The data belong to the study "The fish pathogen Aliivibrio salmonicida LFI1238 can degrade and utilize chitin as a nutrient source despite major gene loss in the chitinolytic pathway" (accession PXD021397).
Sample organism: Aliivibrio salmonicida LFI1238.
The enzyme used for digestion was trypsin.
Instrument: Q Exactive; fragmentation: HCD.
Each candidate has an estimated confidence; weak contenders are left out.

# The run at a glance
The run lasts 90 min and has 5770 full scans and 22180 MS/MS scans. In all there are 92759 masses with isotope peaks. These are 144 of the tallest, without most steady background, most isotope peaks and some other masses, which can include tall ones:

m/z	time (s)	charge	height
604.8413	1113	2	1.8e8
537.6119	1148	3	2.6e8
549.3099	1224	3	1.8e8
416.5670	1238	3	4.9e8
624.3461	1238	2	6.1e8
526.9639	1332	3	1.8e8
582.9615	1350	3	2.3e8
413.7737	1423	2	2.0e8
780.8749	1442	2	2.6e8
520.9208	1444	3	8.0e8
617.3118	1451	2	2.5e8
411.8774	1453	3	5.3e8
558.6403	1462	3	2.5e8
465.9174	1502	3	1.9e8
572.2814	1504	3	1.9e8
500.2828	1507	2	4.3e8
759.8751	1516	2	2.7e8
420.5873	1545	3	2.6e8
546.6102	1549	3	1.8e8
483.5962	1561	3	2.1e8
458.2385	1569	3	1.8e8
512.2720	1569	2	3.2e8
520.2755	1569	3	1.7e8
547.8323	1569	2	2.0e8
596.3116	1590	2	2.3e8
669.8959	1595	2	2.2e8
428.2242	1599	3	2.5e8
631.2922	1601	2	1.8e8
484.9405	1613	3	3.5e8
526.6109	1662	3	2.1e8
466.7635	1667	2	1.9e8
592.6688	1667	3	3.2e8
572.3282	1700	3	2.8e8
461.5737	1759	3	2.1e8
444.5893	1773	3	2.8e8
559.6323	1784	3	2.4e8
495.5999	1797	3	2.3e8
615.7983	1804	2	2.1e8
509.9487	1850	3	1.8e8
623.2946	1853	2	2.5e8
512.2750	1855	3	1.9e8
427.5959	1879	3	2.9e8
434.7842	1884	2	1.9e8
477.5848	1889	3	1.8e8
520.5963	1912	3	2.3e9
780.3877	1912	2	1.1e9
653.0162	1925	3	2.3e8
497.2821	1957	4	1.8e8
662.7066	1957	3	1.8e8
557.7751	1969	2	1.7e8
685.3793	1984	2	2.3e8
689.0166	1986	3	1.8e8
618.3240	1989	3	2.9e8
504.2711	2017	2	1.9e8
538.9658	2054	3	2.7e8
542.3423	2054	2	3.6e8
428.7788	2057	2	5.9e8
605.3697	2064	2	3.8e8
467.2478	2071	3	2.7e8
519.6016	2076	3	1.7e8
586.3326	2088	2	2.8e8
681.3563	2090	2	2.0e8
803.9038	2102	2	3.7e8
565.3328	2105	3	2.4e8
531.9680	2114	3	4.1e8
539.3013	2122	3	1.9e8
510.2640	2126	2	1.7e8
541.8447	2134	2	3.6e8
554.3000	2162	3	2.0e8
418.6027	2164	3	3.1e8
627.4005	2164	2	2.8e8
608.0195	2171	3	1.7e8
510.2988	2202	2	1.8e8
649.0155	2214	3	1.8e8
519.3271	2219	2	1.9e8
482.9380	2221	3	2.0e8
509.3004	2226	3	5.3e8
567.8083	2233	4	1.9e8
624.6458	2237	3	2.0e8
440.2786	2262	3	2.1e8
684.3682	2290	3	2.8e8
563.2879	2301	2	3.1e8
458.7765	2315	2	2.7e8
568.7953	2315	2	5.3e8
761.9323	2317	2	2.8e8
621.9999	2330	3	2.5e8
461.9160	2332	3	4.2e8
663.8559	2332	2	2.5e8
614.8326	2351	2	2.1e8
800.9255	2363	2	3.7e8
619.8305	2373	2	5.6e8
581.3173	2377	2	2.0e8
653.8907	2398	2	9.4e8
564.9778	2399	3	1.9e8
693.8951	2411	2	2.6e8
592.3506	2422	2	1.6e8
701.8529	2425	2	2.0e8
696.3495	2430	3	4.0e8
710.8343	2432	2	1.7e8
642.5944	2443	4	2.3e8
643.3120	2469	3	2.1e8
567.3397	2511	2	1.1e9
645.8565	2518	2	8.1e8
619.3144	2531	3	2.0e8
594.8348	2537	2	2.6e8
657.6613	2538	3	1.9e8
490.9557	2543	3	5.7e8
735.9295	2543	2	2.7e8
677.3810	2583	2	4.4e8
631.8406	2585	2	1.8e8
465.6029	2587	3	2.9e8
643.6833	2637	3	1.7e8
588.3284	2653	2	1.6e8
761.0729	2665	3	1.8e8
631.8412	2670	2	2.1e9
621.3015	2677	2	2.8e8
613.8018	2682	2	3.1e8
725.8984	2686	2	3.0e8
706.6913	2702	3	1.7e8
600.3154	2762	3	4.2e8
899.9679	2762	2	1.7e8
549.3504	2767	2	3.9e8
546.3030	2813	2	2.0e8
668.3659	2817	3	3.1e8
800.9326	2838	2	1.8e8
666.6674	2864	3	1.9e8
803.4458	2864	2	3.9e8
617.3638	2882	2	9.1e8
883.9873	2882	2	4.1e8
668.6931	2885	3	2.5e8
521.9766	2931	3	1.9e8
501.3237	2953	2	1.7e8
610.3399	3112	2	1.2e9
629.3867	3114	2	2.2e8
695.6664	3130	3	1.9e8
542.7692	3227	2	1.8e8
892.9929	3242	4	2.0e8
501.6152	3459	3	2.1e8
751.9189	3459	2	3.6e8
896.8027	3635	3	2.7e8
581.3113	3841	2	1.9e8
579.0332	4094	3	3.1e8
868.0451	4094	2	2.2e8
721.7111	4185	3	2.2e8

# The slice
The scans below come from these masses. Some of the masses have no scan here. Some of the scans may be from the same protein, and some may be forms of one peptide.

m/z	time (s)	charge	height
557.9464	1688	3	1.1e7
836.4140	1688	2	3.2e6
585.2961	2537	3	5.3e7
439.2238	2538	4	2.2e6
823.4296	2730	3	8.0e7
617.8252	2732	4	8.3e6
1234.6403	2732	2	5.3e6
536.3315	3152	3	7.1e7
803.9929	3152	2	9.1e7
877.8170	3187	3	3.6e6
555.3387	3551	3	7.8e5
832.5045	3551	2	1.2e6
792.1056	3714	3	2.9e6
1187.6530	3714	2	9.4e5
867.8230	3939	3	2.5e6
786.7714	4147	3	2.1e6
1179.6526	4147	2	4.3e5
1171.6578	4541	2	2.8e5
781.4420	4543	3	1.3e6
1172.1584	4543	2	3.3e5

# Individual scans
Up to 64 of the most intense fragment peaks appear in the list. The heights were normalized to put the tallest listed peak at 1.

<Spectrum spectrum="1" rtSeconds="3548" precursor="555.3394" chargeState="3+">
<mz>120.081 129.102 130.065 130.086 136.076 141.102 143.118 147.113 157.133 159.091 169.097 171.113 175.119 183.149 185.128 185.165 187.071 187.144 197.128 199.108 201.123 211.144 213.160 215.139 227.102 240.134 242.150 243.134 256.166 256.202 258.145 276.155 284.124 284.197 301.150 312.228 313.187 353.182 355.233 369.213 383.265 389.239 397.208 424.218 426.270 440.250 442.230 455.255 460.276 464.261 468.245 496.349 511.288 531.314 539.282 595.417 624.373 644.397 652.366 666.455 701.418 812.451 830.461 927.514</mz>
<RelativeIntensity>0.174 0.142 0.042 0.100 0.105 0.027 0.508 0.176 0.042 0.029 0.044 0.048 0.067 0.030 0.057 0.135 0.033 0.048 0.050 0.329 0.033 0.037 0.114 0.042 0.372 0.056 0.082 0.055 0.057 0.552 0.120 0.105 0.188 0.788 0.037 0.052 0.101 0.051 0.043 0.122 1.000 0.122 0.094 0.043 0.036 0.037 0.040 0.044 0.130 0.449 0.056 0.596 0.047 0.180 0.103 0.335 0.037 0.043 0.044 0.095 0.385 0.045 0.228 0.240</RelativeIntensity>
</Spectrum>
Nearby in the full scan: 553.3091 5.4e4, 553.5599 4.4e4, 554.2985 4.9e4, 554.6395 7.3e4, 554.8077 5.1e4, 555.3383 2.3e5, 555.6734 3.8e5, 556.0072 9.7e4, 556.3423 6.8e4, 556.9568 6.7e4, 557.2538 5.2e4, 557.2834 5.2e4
Top hit: [Carbamidomethyl]-ILVLVAAPEGIAALEK (high, 90%)
Source protein: Uracil phosphoribosyltransferase (upp, B6EJU2)
Fragment assignments: {"y1-H2O": 129.102, "y1-NH3": 130.086, "internal AP-CO": 141.102, "a1": 143.118, "y1": 147.113, "internal IA-CO": 157.133, "internal AP": 169.097, "b1": 171.113, "internal IA": 185.128, "internal LV-CO": 185.165, "internal EG": 187.071, "internal PE-CO": 199.108, "internal LV": 213.160, "internal LE-CO": 215.139, "internal PE": 227.102, "internal AAP": 240.134, "internal VAA": 242.150, "internal LE": 243.134, "internal IAA": 256.166, "a2": 256.202, "y2-H2O": 258.145, "y2": 276.155, "internal PEG": 284.124, "b2": 284.197, "internal VLV": 312.228, "internal GIAA": 313.187, "internal LVAA": 355.233, "b3": 383.265, "y3": 389.239, "internal PEGI": 397.208, "y9-H2O 2+": 455.255, "y4": 460.276, "y9 2+": 464.261, "internal PEGIA": 468.245, "b4": 496.349, "y5": 531.314, "internal PEGIAA": 539.282, "b5": 595.417, "y6": 644.397, "b6": 666.455, "y7": 701.418, "y8-H2O": 812.451, "y8": 830.461, "y9": 927.514}

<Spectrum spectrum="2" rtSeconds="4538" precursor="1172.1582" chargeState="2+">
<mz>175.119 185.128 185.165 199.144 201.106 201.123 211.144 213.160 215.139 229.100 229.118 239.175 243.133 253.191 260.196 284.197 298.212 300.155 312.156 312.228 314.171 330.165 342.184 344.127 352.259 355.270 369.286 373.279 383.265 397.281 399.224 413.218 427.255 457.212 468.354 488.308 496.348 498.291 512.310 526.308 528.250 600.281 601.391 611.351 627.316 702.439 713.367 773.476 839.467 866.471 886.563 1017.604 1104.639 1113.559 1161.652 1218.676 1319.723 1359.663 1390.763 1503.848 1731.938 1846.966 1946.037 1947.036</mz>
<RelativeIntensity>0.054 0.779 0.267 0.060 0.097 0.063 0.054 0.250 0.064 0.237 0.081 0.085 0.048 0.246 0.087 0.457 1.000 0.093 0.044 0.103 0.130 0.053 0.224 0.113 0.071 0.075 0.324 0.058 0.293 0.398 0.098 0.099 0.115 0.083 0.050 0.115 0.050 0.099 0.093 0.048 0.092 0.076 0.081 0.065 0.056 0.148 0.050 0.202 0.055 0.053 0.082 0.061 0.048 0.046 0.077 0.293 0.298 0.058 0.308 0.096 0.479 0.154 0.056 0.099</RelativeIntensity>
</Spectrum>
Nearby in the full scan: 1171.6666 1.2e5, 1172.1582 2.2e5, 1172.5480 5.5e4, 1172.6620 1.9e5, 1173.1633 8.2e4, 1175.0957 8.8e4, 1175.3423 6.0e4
Top hit: IALVVDPMLATGGSMIATLDLLK selected as M+1 (very high, 99%)
Source protein: Uracil phosphoribosyltransferase (upp, B6EJU2)
Fragment assignments: {"b2": 185.128, "internal LV-CO": 185.165, "internal VV": 199.144, "internal PM-CO": 201.106, "internal LD-CO": 201.123, "internal LV": 213.160, "internal TL": 215.139, "internal PM": 229.100, "internal LD": 229.118, "y2": 260.196, "internal ALV": 284.197, "b3": 298.212, "internal VDP": 312.156, "internal LVV": 312.228, "internal VVD": 314.171, "internal TLD": 330.165, "internal PML": 342.184, "internal DPM": 344.127, "y3-H2O": 355.270, "a4": 369.286, "y3": 373.279, "internal ALVV": 383.265, "b4": 397.281, "internal LVVD": 427.255, "internal DPML": 457.212, "a5": 468.354, "y4": 488.308, "b5": 496.348, "y5": 601.391, "y6": 702.439, "y7": 773.476, "b8": 839.467, "y17 2+": 866.471, "y8": 886.563, "y9": 1017.604, "y10": 1104.639, "y11": 1161.652, "y12": 1218.676, "y13": 1319.723, "y14": 1390.763, "y15": 1503.848, "y17": 1731.938, "y18": 1846.966, "y19": 1946.037, "y19 isotope": 1947.036}

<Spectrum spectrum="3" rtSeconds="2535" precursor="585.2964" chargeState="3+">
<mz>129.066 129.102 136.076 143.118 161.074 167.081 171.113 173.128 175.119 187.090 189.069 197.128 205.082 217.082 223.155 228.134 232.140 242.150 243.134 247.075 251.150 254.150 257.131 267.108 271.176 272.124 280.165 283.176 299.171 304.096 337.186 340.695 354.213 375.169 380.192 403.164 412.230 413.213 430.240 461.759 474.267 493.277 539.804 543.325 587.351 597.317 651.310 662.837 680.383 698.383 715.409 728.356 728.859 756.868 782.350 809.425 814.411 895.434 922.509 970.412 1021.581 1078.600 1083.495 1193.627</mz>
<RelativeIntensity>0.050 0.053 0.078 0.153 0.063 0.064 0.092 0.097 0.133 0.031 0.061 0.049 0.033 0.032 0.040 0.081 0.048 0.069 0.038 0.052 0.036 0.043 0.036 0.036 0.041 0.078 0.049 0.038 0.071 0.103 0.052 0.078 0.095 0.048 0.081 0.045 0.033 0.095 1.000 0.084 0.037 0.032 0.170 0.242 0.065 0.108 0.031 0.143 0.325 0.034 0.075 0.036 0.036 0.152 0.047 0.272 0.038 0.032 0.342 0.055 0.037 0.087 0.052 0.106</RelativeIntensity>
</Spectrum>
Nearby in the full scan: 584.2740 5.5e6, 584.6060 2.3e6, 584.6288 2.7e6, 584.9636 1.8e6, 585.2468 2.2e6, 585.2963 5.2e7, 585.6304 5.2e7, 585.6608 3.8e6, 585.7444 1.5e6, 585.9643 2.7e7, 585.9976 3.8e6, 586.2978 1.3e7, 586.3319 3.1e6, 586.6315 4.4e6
Top hit: AGLGMMDGVLEHIPSAR (very high, 99%)
Source protein: Uracil phosphoribosyltransferase (upp, B6EJU2)
Fragment assignments: {"b2": 129.066, "internal GL-CO": 143.118, "internal GM-CO": 161.074, "internal GL": 171.113, "y1": 175.119, "internal GM": 189.069, "internal HI-CO": 223.155, "internal GLG": 228.134, "b3": 242.150, "internal LE": 243.134, "internal MD": 247.075, "internal HI": 251.150, "internal EH": 267.108, "a4": 271.176, "internal DGV": 272.124, "b4": 299.171, "internal MDG": 304.096, "y6 2+": 340.695, "internal LEH": 380.192, "internal MDGV": 403.164, "y4-H2O": 412.230, "y4-NH3": 413.213, "y4": 430.240, "y8 2+": 461.759, "internal LEHI": 493.277, "y10 2+": 539.804, "y5": 543.325, "y11 2+": 597.317, "y12 2+": 662.837, "y6": 680.383, "y13 2+": 728.356, "y13 2+ isotope": 728.859, "y14 2+": 756.868, "y7": 809.425, "y8": 922.509, "y9": 1021.581, "y10": 1078.600, "y11": 1193.627}

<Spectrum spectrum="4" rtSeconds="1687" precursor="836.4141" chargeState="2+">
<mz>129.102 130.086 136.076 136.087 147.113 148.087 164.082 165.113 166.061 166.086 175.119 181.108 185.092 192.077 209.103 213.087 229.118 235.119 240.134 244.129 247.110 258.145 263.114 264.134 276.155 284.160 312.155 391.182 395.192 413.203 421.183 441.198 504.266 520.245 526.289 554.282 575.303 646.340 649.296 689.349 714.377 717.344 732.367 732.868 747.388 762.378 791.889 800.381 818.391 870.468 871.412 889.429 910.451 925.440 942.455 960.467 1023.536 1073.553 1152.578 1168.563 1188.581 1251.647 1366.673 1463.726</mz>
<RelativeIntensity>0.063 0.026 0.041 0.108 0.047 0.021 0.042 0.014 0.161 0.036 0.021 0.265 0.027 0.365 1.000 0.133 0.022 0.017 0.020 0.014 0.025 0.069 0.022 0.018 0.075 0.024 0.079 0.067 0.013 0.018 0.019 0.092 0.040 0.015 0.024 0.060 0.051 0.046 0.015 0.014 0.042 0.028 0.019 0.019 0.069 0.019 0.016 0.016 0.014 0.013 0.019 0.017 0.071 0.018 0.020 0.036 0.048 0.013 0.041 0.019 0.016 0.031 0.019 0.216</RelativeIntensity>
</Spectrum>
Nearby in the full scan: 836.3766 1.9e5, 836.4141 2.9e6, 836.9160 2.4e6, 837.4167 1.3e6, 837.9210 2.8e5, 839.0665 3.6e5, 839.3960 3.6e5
Top hit: AHPDVELYTAAIDEK (very high, 99%)
Source protein: Uracil phosphoribosyltransferase (upp, B6EJU2)
Fragment assignments: {"y1-H2O": 129.102, "y1-NH3": 130.086, "immonium Y": 136.076, "y1": 147.113, "a2": 181.108, "internal PD-CO": 185.092, "b2": 209.103, "internal PD": 213.087, "internal VE": 229.118, "internal HP": 235.119, "internal TAA": 244.129, "y2-H2O": 258.145, "y2": 276.155, "internal PDV": 312.155, "y3": 391.182, "b4": 421.183, "internal PDVE": 441.198, "y4": 504.266, "internal PDVEL": 554.282, "y5": 575.303, "y6": 646.340, "b6": 649.296, "internal PDVELY": 717.344, "y13 2+": 732.367, "y13 2+ isotope": 732.868, "y7": 747.388, "b7": 762.378, "y14-H2O 2+": 791.889, "y8": 910.451, "b8": 925.440, "y9": 1023.536, "y10": 1152.578, "b11": 1168.563, "y11": 1251.647, "y12": 1366.673, "y13": 1463.726}

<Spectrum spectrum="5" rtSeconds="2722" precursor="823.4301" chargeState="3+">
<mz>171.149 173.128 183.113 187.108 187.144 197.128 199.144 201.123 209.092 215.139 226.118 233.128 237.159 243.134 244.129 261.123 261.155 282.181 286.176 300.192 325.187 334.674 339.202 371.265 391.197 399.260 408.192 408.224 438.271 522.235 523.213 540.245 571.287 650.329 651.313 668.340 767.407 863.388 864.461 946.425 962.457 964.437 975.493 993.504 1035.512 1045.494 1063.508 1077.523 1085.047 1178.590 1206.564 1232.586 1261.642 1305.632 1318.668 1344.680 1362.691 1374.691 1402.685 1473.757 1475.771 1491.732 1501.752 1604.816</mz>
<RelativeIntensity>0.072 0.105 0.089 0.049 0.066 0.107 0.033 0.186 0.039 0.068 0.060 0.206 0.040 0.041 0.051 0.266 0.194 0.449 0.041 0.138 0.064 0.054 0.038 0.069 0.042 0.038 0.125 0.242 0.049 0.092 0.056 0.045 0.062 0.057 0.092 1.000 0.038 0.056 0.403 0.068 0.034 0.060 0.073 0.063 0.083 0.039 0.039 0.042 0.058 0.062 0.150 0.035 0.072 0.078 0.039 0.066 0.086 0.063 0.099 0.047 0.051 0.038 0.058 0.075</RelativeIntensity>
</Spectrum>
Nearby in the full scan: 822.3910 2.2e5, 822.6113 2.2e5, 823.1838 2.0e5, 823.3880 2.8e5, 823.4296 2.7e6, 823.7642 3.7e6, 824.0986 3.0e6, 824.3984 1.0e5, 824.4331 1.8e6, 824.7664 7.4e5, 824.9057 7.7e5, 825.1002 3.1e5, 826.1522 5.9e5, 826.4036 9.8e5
Top hit: ISVVGIYRDEETLEPVPYFNK (very high, 99%)
Source protein: Uracil phosphoribosyltransferase (upp, B6EJU2)
Fragment assignments: {"internal VV-CO": 171.149, "a2": 173.128, "b2-H2O": 183.113, "internal SV": 187.108, "internal TL-CO": 187.144, "internal PV": 197.128, "internal VV": 199.144, "b2": 201.123, "internal TL": 215.139, "internal PY-CO": 233.128, "internal LE": 243.134, "y2-NH3": 244.129, "internal PY": 261.123, "y2": 261.155, "b3-H2O": 282.181, "internal SVV": 286.176, "b3": 300.192, "y5 2+": 334.674, "a4": 371.265, "y3-NH3": 391.197, "b4": 399.260, "internal PYF": 408.192, "y3": 408.224, "b5-H2O": 438.271, "internal PYFN": 522.235, "y4": 571.287, "y5-NH3": 651.313, "y5": 668.340, "y6": 767.407, "y7": 864.461, "y8-H2O": 975.493, "y8": 993.504, "y17 2+": 1035.512, "y18 2+": 1085.047, "b11": 1261.642, "y11-H2O": 1318.668, "b12-H2O": 1344.680, "b12": 1362.691, "b13": 1475.771, "b14": 1604.816}

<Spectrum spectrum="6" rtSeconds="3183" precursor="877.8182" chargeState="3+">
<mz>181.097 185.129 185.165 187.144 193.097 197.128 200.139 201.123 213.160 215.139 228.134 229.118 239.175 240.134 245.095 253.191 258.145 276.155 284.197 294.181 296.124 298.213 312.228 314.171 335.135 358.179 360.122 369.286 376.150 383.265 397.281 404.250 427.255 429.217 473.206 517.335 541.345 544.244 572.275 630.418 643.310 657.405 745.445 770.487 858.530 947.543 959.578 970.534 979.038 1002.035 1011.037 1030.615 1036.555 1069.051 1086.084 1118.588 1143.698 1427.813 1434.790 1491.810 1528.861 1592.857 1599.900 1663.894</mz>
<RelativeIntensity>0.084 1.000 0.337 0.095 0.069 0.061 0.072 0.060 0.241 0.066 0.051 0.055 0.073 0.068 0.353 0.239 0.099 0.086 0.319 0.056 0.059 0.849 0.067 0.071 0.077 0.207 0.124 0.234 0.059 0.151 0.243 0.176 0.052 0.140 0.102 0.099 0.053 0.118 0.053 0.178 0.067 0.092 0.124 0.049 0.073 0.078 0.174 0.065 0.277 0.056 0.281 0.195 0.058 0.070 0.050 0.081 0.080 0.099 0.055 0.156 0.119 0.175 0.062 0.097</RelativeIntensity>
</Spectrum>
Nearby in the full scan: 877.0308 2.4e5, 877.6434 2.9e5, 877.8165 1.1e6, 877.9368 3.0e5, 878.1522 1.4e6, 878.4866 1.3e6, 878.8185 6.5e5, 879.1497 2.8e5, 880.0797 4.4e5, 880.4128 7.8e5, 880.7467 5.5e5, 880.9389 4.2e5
Top hit: IALVVDPM[Oxidation]LATGGSM[Oxidation]IATLDLLKEK (very high, 99%)
Source protein: Uracil phosphoribosyltransferase (upp, B6EJU2)
Fragment assignments: {"b2": 185.129, "internal LV-CO": 185.165, "internal TL-CO": 187.144, "internal TL-H2O": 197.128, "internal LD-CO": 201.123, "internal LV": 213.160, "internal TL": 215.139, "internal LD": 229.118, "internal PM[Oxidation]": 245.095, "y2-H2O": 258.145, "y2": 276.155, "internal ALV": 284.197, "b3": 298.213, "internal LVV": 312.228, "internal VVD": 314.171, "internal PM[Oxidation]L": 358.179, "internal DPM[Oxidation]": 360.122, "a4": 369.286, "internal ALVV": 383.265, "b4": 397.281, "y3": 404.250, "internal LVVD": 427.255, "internal PM[Oxidation]LA": 429.217, "internal DPM[Oxidation]L": 473.206, "y4": 517.335, "y5": 630.418, "y6": 745.445, "y7": 858.530, "y8": 959.578, "y19-CH4SO 2+": 979.038, "y19-H2O 2+": 1002.035, "y19 2+": 1011.037, "y9": 1030.615, "y10": 1143.698, "y14-CH4SO": 1427.813, "y13": 1434.790, "y14": 1491.810, "y15-CH4SO": 1528.861, "y15": 1592.857, "y16-CH4SO": 1599.900, "y16": 1663.894}

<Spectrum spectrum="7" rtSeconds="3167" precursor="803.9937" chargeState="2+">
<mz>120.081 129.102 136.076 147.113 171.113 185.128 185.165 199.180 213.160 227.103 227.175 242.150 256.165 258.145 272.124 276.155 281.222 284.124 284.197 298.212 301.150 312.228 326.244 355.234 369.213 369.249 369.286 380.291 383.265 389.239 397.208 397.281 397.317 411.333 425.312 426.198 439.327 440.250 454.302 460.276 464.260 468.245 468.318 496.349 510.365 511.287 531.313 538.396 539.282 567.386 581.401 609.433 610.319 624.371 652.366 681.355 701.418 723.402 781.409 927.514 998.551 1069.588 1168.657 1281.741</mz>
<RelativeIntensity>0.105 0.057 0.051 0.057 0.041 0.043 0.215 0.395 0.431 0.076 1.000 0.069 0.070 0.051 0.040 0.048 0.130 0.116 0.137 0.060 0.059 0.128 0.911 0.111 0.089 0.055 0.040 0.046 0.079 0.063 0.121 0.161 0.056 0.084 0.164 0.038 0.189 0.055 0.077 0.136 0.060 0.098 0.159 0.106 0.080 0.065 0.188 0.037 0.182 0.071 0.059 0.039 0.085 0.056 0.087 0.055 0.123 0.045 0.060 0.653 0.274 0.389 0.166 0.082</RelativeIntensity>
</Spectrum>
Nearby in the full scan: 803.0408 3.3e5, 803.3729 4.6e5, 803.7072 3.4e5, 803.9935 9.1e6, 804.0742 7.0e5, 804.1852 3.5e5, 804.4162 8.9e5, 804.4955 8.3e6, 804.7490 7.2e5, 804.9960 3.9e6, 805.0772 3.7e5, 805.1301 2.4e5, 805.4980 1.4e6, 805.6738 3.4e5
Relative to scan 1, this peptide measures about 57.02 Da lighter. Recurring here: scan 1's y1, y2, y3, y4, y5, y7, y9 and y9 2+. Shifted by that mass: that scan's b2 to 227.175, b3 to 326.244, b4 to 439.327, b5 to 538.396, b6 to 609.433.
Top hit: ILVLVAAPEGIAALEK (very high, 99%)
Source protein: Uracil phosphoribosyltransferase (upp, B6EJU2)
Fragment assignments: {"y1-H2O": 129.102, "y1": 147.113, "internal VA": 171.113, "internal IA": 185.128, "internal LV-CO": 185.165, "a2": 199.180, "internal LV": 213.160, "internal PE": 227.103, "b2": 227.175, "internal VAA": 242.150, "internal IAA": 256.165, "y2-H2O": 258.145, "y2": 276.155, "internal PEG": 284.124, "internal LVA": 284.197, "internal VLV": 312.228, "b3": 326.244, "internal LVAA": 355.234, "internal IAAL": 369.249, "internal VLVA": 383.265, "y3": 389.239, "internal PEGI": 397.208, "a4": 411.333, "internal LVLV": 425.312, "b4": 439.327, "y4": 460.276, "y9 2+": 464.260, "internal PEGIA": 468.245, "y5": 531.313, "b5": 538.396, "internal PEGIAA": 539.282, "b6": 609.433, "y7": 701.418, "y9": 927.514, "y10": 998.551, "y11": 1069.588, "y12": 1168.657, "y13": 1281.741}

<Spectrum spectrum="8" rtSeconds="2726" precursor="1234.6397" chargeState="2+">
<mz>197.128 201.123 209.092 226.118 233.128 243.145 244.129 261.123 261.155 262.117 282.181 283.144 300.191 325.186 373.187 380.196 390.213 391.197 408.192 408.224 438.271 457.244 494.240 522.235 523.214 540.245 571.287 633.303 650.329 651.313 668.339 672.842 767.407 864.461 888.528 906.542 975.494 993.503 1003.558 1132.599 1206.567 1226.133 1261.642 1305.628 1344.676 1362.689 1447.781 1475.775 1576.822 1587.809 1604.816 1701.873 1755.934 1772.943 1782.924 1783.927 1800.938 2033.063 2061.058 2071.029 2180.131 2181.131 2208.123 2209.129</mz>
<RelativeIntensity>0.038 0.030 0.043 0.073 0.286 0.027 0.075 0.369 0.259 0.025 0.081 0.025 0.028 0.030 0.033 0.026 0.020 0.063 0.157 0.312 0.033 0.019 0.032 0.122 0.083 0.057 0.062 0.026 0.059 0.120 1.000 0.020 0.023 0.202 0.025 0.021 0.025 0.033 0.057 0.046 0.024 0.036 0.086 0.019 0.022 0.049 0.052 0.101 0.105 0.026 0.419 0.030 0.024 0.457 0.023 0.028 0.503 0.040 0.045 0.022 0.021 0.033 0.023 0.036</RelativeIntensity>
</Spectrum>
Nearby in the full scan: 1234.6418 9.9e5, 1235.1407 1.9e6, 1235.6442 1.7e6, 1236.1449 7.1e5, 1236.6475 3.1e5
The same neutral mass as scan 5, in a different charge state and at about the same time. Shared peaks include scan 5's b14, y2, y3, y4, y5, y6, y7 and y8.
Top hit: ISVVGIYRDEETLEPVPYFNK (very high, 99%)
Source protein: Uracil phosphoribosyltransferase (upp, B6EJU2)
Fragment assignments: {"internal PV": 197.128, "b2": 201.123, "internal PY-CO": 233.128, "y2-H2O": 243.145, "y2-NH3": 244.129, "internal PY": 261.123, "y2": 261.155, "internal FN": 262.117, "b3-H2O": 282.181, "b3": 300.191, "y3-H2O": 390.213, "y3-NH3": 391.197, "internal PYF": 408.192, "y3": 408.224, "b5-H2O": 438.271, "internal PVPY": 457.244, "internal PYFN": 522.235, "y4": 571.287, "y5-NH3": 651.313, "y5": 668.339, "b12-H2O 2+": 672.842, "y6": 767.407, "y7": 864.461, "b8": 888.528, "y8-H2O": 975.494, "y8": 993.503, "b9": 1003.558, "b10": 1132.599, "p-NH3 2+": 1226.133, "b11": 1261.642, "b12-H2O": 1344.676, "b12": 1362.689, "a13": 1447.781, "b13": 1475.775, "a14": 1576.822, "b14": 1604.816, "b15": 1701.873, "a16": 1772.943, "b16-H2O": 1782.924, "b16-H2O isotope": 1783.927, "b16": 1800.938, "a18": 2033.063, "b18": 2061.058, "a19": 2180.131, "a19 isotope": 2181.131, "b19": 2208.123, "b19 isotope": 2209.129}

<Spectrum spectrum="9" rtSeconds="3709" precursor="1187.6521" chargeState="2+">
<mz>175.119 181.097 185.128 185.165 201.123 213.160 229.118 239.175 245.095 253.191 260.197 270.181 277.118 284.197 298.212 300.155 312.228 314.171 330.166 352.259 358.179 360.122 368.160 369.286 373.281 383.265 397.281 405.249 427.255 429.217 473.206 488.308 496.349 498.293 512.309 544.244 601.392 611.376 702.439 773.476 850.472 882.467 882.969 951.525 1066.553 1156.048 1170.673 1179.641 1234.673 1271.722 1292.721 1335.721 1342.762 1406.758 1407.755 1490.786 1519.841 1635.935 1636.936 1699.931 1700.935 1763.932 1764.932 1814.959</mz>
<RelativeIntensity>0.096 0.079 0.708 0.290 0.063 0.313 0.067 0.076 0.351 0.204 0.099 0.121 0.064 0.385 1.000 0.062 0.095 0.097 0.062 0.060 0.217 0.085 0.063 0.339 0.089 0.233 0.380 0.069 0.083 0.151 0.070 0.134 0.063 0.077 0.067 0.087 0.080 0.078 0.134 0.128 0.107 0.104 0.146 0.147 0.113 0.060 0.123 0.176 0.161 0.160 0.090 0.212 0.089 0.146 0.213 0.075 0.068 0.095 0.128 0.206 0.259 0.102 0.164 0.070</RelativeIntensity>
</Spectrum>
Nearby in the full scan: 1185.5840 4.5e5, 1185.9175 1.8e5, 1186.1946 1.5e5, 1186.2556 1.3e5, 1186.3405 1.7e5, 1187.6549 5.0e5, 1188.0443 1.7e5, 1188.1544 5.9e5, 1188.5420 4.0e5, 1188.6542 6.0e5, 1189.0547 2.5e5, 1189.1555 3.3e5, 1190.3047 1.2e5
Relative to scan 6, this peptide measures about 257.14 Da lighter. The peaks in common include that scan's b2, b3 and b4. Moved by the same mass: scan 6's y4 to 260.197 (y2 here), y5 to 373.281 (y3 here), y6 to 488.308 (y4 here), y7 to 601.392 (y5 here), y8 to 702.439 (y6 here).
Top hit: IALVVDPM[Oxidation]LATGGSM[Oxidation]IATLDLLK (very high, 99%)
Source protein: Uracil phosphoribosyltransferase (upp, B6EJU2)
Fragment assignments: {"b2": 185.128, "y2": 260.197, "internal ALV": 284.197, "b3": 298.212, "internal LVV": 312.228, "internal VVD": 314.171, "internal TLD": 330.166, "internal PM[Oxidation]L": 358.179, "internal DPM[Oxidation]": 360.122, "a4": 369.286, "y3": 373.281, "internal ALVV": 383.265, "b4": 397.281, "internal LVVD": 427.255, "internal PM[Oxidation]LA": 429.217, "internal DPM[Oxidation]L": 473.206, "y4": 488.308, "b5": 496.349, "y5": 601.392, "b6": 611.376, "y6": 702.439, "y7": 773.476, "y17-CH4SO 2+": 850.472, "y17 2+": 882.467, "y17 2+ isotope": 882.969, "y12-CH4SO": 1170.673, "b12-H2O": 1179.641, "y12": 1234.673, "y13-CH4SO": 1271.722, "y13": 1335.721, "y14-CH4SO": 1342.762, "y14": 1406.758, "y14 isotope": 1407.755, "y15": 1519.841, "y17-CH4SO": 1699.931, "y17-CH4SO isotope": 1700.935, "y17": 1763.932, "y17 isotope": 1764.932, "y18-CH4SO": 1814.959}

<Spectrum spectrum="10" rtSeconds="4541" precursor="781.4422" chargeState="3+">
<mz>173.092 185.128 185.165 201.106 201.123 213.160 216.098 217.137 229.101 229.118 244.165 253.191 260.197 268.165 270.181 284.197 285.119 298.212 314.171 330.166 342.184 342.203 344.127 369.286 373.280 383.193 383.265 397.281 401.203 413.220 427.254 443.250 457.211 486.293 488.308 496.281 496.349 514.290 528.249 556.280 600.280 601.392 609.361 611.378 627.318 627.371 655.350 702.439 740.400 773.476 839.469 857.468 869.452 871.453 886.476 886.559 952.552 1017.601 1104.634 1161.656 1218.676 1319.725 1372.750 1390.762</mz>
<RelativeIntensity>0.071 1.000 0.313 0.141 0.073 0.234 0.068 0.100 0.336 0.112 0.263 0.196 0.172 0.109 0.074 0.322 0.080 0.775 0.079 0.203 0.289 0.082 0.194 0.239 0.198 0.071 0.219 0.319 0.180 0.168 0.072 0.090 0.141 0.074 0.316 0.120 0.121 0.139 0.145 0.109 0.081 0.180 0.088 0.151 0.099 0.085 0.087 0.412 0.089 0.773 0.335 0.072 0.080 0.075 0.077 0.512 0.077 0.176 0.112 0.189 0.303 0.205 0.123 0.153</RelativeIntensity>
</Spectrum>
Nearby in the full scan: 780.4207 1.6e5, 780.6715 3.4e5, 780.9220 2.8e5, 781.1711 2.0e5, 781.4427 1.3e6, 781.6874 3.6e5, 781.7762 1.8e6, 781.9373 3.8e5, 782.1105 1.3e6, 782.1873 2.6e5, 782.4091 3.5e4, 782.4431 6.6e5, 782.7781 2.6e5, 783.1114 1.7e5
Compared with scan 9, this peptide measures about 31.98 Da lighter. Recurring here: scan 9's b5, b6, y2, y3, y4, y5, y6 and y7.
Top hit: IALVVDPMLATGGSMIATLDLLK (very high, 99%)
Source protein: Uracil phosphoribosyltransferase (upp, B6EJU2)
Fragment assignments: {"internal AT": 173.092, "b2": 185.128, "internal LV-CO": 185.165, "internal PM-CO": 201.106, "internal LD-CO": 201.123, "internal LV": 213.160, "internal TGG": 216.098, "internal PM": 229.101, "internal LD": 229.118, "y2": 260.197, "internal ALV": 284.197, "b3": 298.212, "internal VVD": 314.171, "internal TLD": 330.166, "internal PML": 342.184, "internal LDL": 342.203, "internal DPM": 344.127, "a4": 369.286, "y3": 373.280, "internal ALVV": 383.265, "b4": 397.281, "internal ATLD": 401.203, "internal PMLA": 413.220, "internal LVVD": 427.254, "internal TLDL": 443.250, "internal DPML": 457.211, "y4": 488.308, "b5": 496.349, "y5": 601.392, "b6": 611.378, "y6": 702.439, "y7": 773.476, "b8": 839.469, "y17-H2O 2+": 857.468, "y8": 886.559, "b9": 952.552, "y9": 1017.601, "y10": 1104.634, "y11": 1161.656, "y12": 1218.676, "y13": 1319.725, "y14-H2O": 1372.750, "y14": 1390.762}

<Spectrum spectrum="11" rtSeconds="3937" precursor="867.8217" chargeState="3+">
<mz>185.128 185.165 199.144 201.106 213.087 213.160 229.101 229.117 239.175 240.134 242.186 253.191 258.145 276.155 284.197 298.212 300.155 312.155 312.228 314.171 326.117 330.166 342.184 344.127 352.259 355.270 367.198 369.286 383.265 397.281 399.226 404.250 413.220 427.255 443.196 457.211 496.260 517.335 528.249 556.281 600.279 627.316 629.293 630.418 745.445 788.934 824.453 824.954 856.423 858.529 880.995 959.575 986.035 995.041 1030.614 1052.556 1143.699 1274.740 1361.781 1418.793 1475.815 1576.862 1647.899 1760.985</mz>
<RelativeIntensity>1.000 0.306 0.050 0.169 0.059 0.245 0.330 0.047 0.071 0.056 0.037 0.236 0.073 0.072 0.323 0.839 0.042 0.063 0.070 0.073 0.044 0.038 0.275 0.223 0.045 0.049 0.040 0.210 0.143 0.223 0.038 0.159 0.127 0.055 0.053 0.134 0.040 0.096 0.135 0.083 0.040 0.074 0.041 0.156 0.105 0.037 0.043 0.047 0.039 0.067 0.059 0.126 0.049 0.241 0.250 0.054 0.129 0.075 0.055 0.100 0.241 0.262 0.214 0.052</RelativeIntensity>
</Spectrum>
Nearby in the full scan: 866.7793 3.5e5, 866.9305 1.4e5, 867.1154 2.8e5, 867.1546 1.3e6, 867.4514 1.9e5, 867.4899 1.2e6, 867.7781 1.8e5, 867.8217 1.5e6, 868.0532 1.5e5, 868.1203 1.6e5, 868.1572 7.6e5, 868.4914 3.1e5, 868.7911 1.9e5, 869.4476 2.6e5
Top hit: IALVVDPMLATGGSMIATLDLLKEK selected as M+2 (very high, 99%)
Source protein: Uracil phosphoribosyltransferase (upp, B6EJU2)
Fragment assignments: {"b2": 185.128, "internal LV-CO": 185.165, "internal VV": 199.144, "internal PM-CO": 201.106, "internal DP": 213.087, "internal LV": 213.160, "internal PM": 229.101, "internal LD": 229.117, "internal LK": 242.186, "y2-H2O": 258.145, "y2": 276.155, "internal ALV": 284.197, "b3": 298.212, "internal VDP": 312.155, "internal LVV": 312.228, "internal VVD": 314.171, "internal TLD": 330.166, "internal PML": 342.184, "internal DPM": 344.127, "internal LLK": 355.270, "a4": 369.286, "internal ALVV": 383.265, "b4": 397.281, "y3": 404.250, "internal PMLA": 413.220, "internal LVVD": 427.255, "internal VDPM": 443.196, "internal DPML": 457.211, "y4": 517.335, "y5": 630.418, "y6": 745.445, "y15 2+": 788.934, "y16 2+": 824.453, "y16 2+ isotope": 824.954, "y7": 858.529, "y17 2+": 880.995, "y8": 959.575, "y19-H2O 2+": 986.035, "y19 2+": 995.041, "y9": 1030.614, "y20 2+": 1052.556, "y10": 1143.699, "y11": 1274.740, "y12": 1361.781, "y13": 1418.793, "y14": 1475.815, "y15": 1576.862, "y16": 1647.899, "y17": 1760.985}

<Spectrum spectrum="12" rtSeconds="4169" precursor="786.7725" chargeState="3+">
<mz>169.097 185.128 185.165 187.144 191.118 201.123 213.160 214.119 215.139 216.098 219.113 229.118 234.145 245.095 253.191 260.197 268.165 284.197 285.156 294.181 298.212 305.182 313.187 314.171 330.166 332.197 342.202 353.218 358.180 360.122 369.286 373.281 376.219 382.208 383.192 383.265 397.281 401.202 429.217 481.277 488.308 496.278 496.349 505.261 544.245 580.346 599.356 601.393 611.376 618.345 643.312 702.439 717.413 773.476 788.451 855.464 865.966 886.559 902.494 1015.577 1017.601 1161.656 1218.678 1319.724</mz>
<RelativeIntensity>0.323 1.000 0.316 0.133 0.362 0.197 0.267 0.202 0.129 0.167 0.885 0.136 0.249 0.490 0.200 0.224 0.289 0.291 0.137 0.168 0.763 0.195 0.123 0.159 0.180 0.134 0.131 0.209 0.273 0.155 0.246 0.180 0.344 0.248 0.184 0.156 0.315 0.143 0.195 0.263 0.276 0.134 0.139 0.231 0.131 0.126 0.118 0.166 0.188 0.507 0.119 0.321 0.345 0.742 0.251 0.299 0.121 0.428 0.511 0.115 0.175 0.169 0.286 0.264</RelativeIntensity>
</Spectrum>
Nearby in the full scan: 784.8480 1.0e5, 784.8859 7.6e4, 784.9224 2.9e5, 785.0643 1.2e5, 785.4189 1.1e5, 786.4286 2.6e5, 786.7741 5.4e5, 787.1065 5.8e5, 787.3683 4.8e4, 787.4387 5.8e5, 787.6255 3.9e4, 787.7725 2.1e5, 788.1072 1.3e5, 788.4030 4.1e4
Compared with scan 9, this peptide measures about 15.99 Da lighter. Recurring here: scan 9's b5, b6, y2, y3, y4, y5, y6 and y7. Shifted by that mass: scan 9's y12 to 1218.678, y13 to 1319.724.
Top hit: IALVVDPM[Oxidation]LATGGSMIATLDLLK (very high, 99%)
Source protein: Uracil phosphoribosyltransferase (upp, B6EJU2)
Fragment assignments: {"b2": 185.128, "y3 2+": 187.144, "internal TGG": 216.098, "y2": 260.197, "internal ALV": 284.197, "b3": 298.212, "internal VVD": 314.171, "internal TLD": 330.166, "internal LDL": 342.202, "internal PM[Oxidation]L": 358.180, "internal DPM[Oxidation]": 360.122, "a4": 369.286, "y3": 373.281, "internal ALVV": 383.265, "b4": 397.281, "internal ATLD": 401.202, "internal PM[Oxidation]LA": 429.217, "y4": 488.308, "b5": 496.349, "y5": 601.393, "b6": 611.376, "y6": 702.439, "y7": 773.476, "b8": 855.464, "y8": 886.559, "y9": 1017.601, "y11": 1161.656, "y12": 1218.678, "y13": 1319.724}

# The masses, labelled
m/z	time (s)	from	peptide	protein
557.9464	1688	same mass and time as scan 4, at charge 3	AHPDVELYTAAIDEK	upp
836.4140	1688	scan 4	AHPDVELYTAAIDEK	upp
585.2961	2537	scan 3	AGLGMMDGVLEHIPSAR	upp
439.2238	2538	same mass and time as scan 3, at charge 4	AGLGMMDGVLEHIPSAR	upp
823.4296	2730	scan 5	ISVVGIYRDEETLEPVPYFNK	upp
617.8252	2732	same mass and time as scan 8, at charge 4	ISVVGIYRDEETLEPVPYFNK	upp
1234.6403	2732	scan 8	ISVVGIYRDEETLEPVPYFNK	upp
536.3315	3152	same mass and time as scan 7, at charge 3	ILVLVAAPEGIAALEK	upp
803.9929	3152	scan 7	ILVLVAAPEGIAALEK	upp
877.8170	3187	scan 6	IALVVDPM[Oxidation]LATGGSM[Oxidation]IATLDLLKEK	upp
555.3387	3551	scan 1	[Carbamidomethyl]-ILVLVAAPEGIAALEK	upp
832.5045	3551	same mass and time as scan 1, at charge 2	[Carbamidomethyl]-ILVLVAAPEGIAALEK	upp
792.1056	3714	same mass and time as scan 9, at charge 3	IALVVDPM[Oxidation]LATGGSM[Oxidation]IATLDLLK	upp
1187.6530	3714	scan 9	IALVVDPM[Oxidation]LATGGSM[Oxidation]IATLDLLK	upp
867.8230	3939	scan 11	IALVVDPMLATGGSMIATLDLLKEK selected as M+2	upp
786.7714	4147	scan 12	IALVVDPM[Oxidation]LATGGSMIATLDLLK	upp
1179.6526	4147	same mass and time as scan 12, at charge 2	IALVVDPM[Oxidation]LATGGSMIATLDLLK	upp
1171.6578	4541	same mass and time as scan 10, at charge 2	IALVVDPMLATGGSMIATLDLLK	upp
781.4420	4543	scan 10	IALVVDPMLATGGSMIATLDLLK	upp
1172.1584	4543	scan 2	IALVVDPMLATGGSMIATLDLLK selected as M+1	upp

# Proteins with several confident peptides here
- Scans 1, 2, 3, 4, 5, 6, 7, 8, 9, 10, 11 and 12: 6 peptides of Uracil phosphoribosyltransferase (upp, B6EJU2). These scans cover residues 79-116, 125-149 and 156-186 of its 208 residues.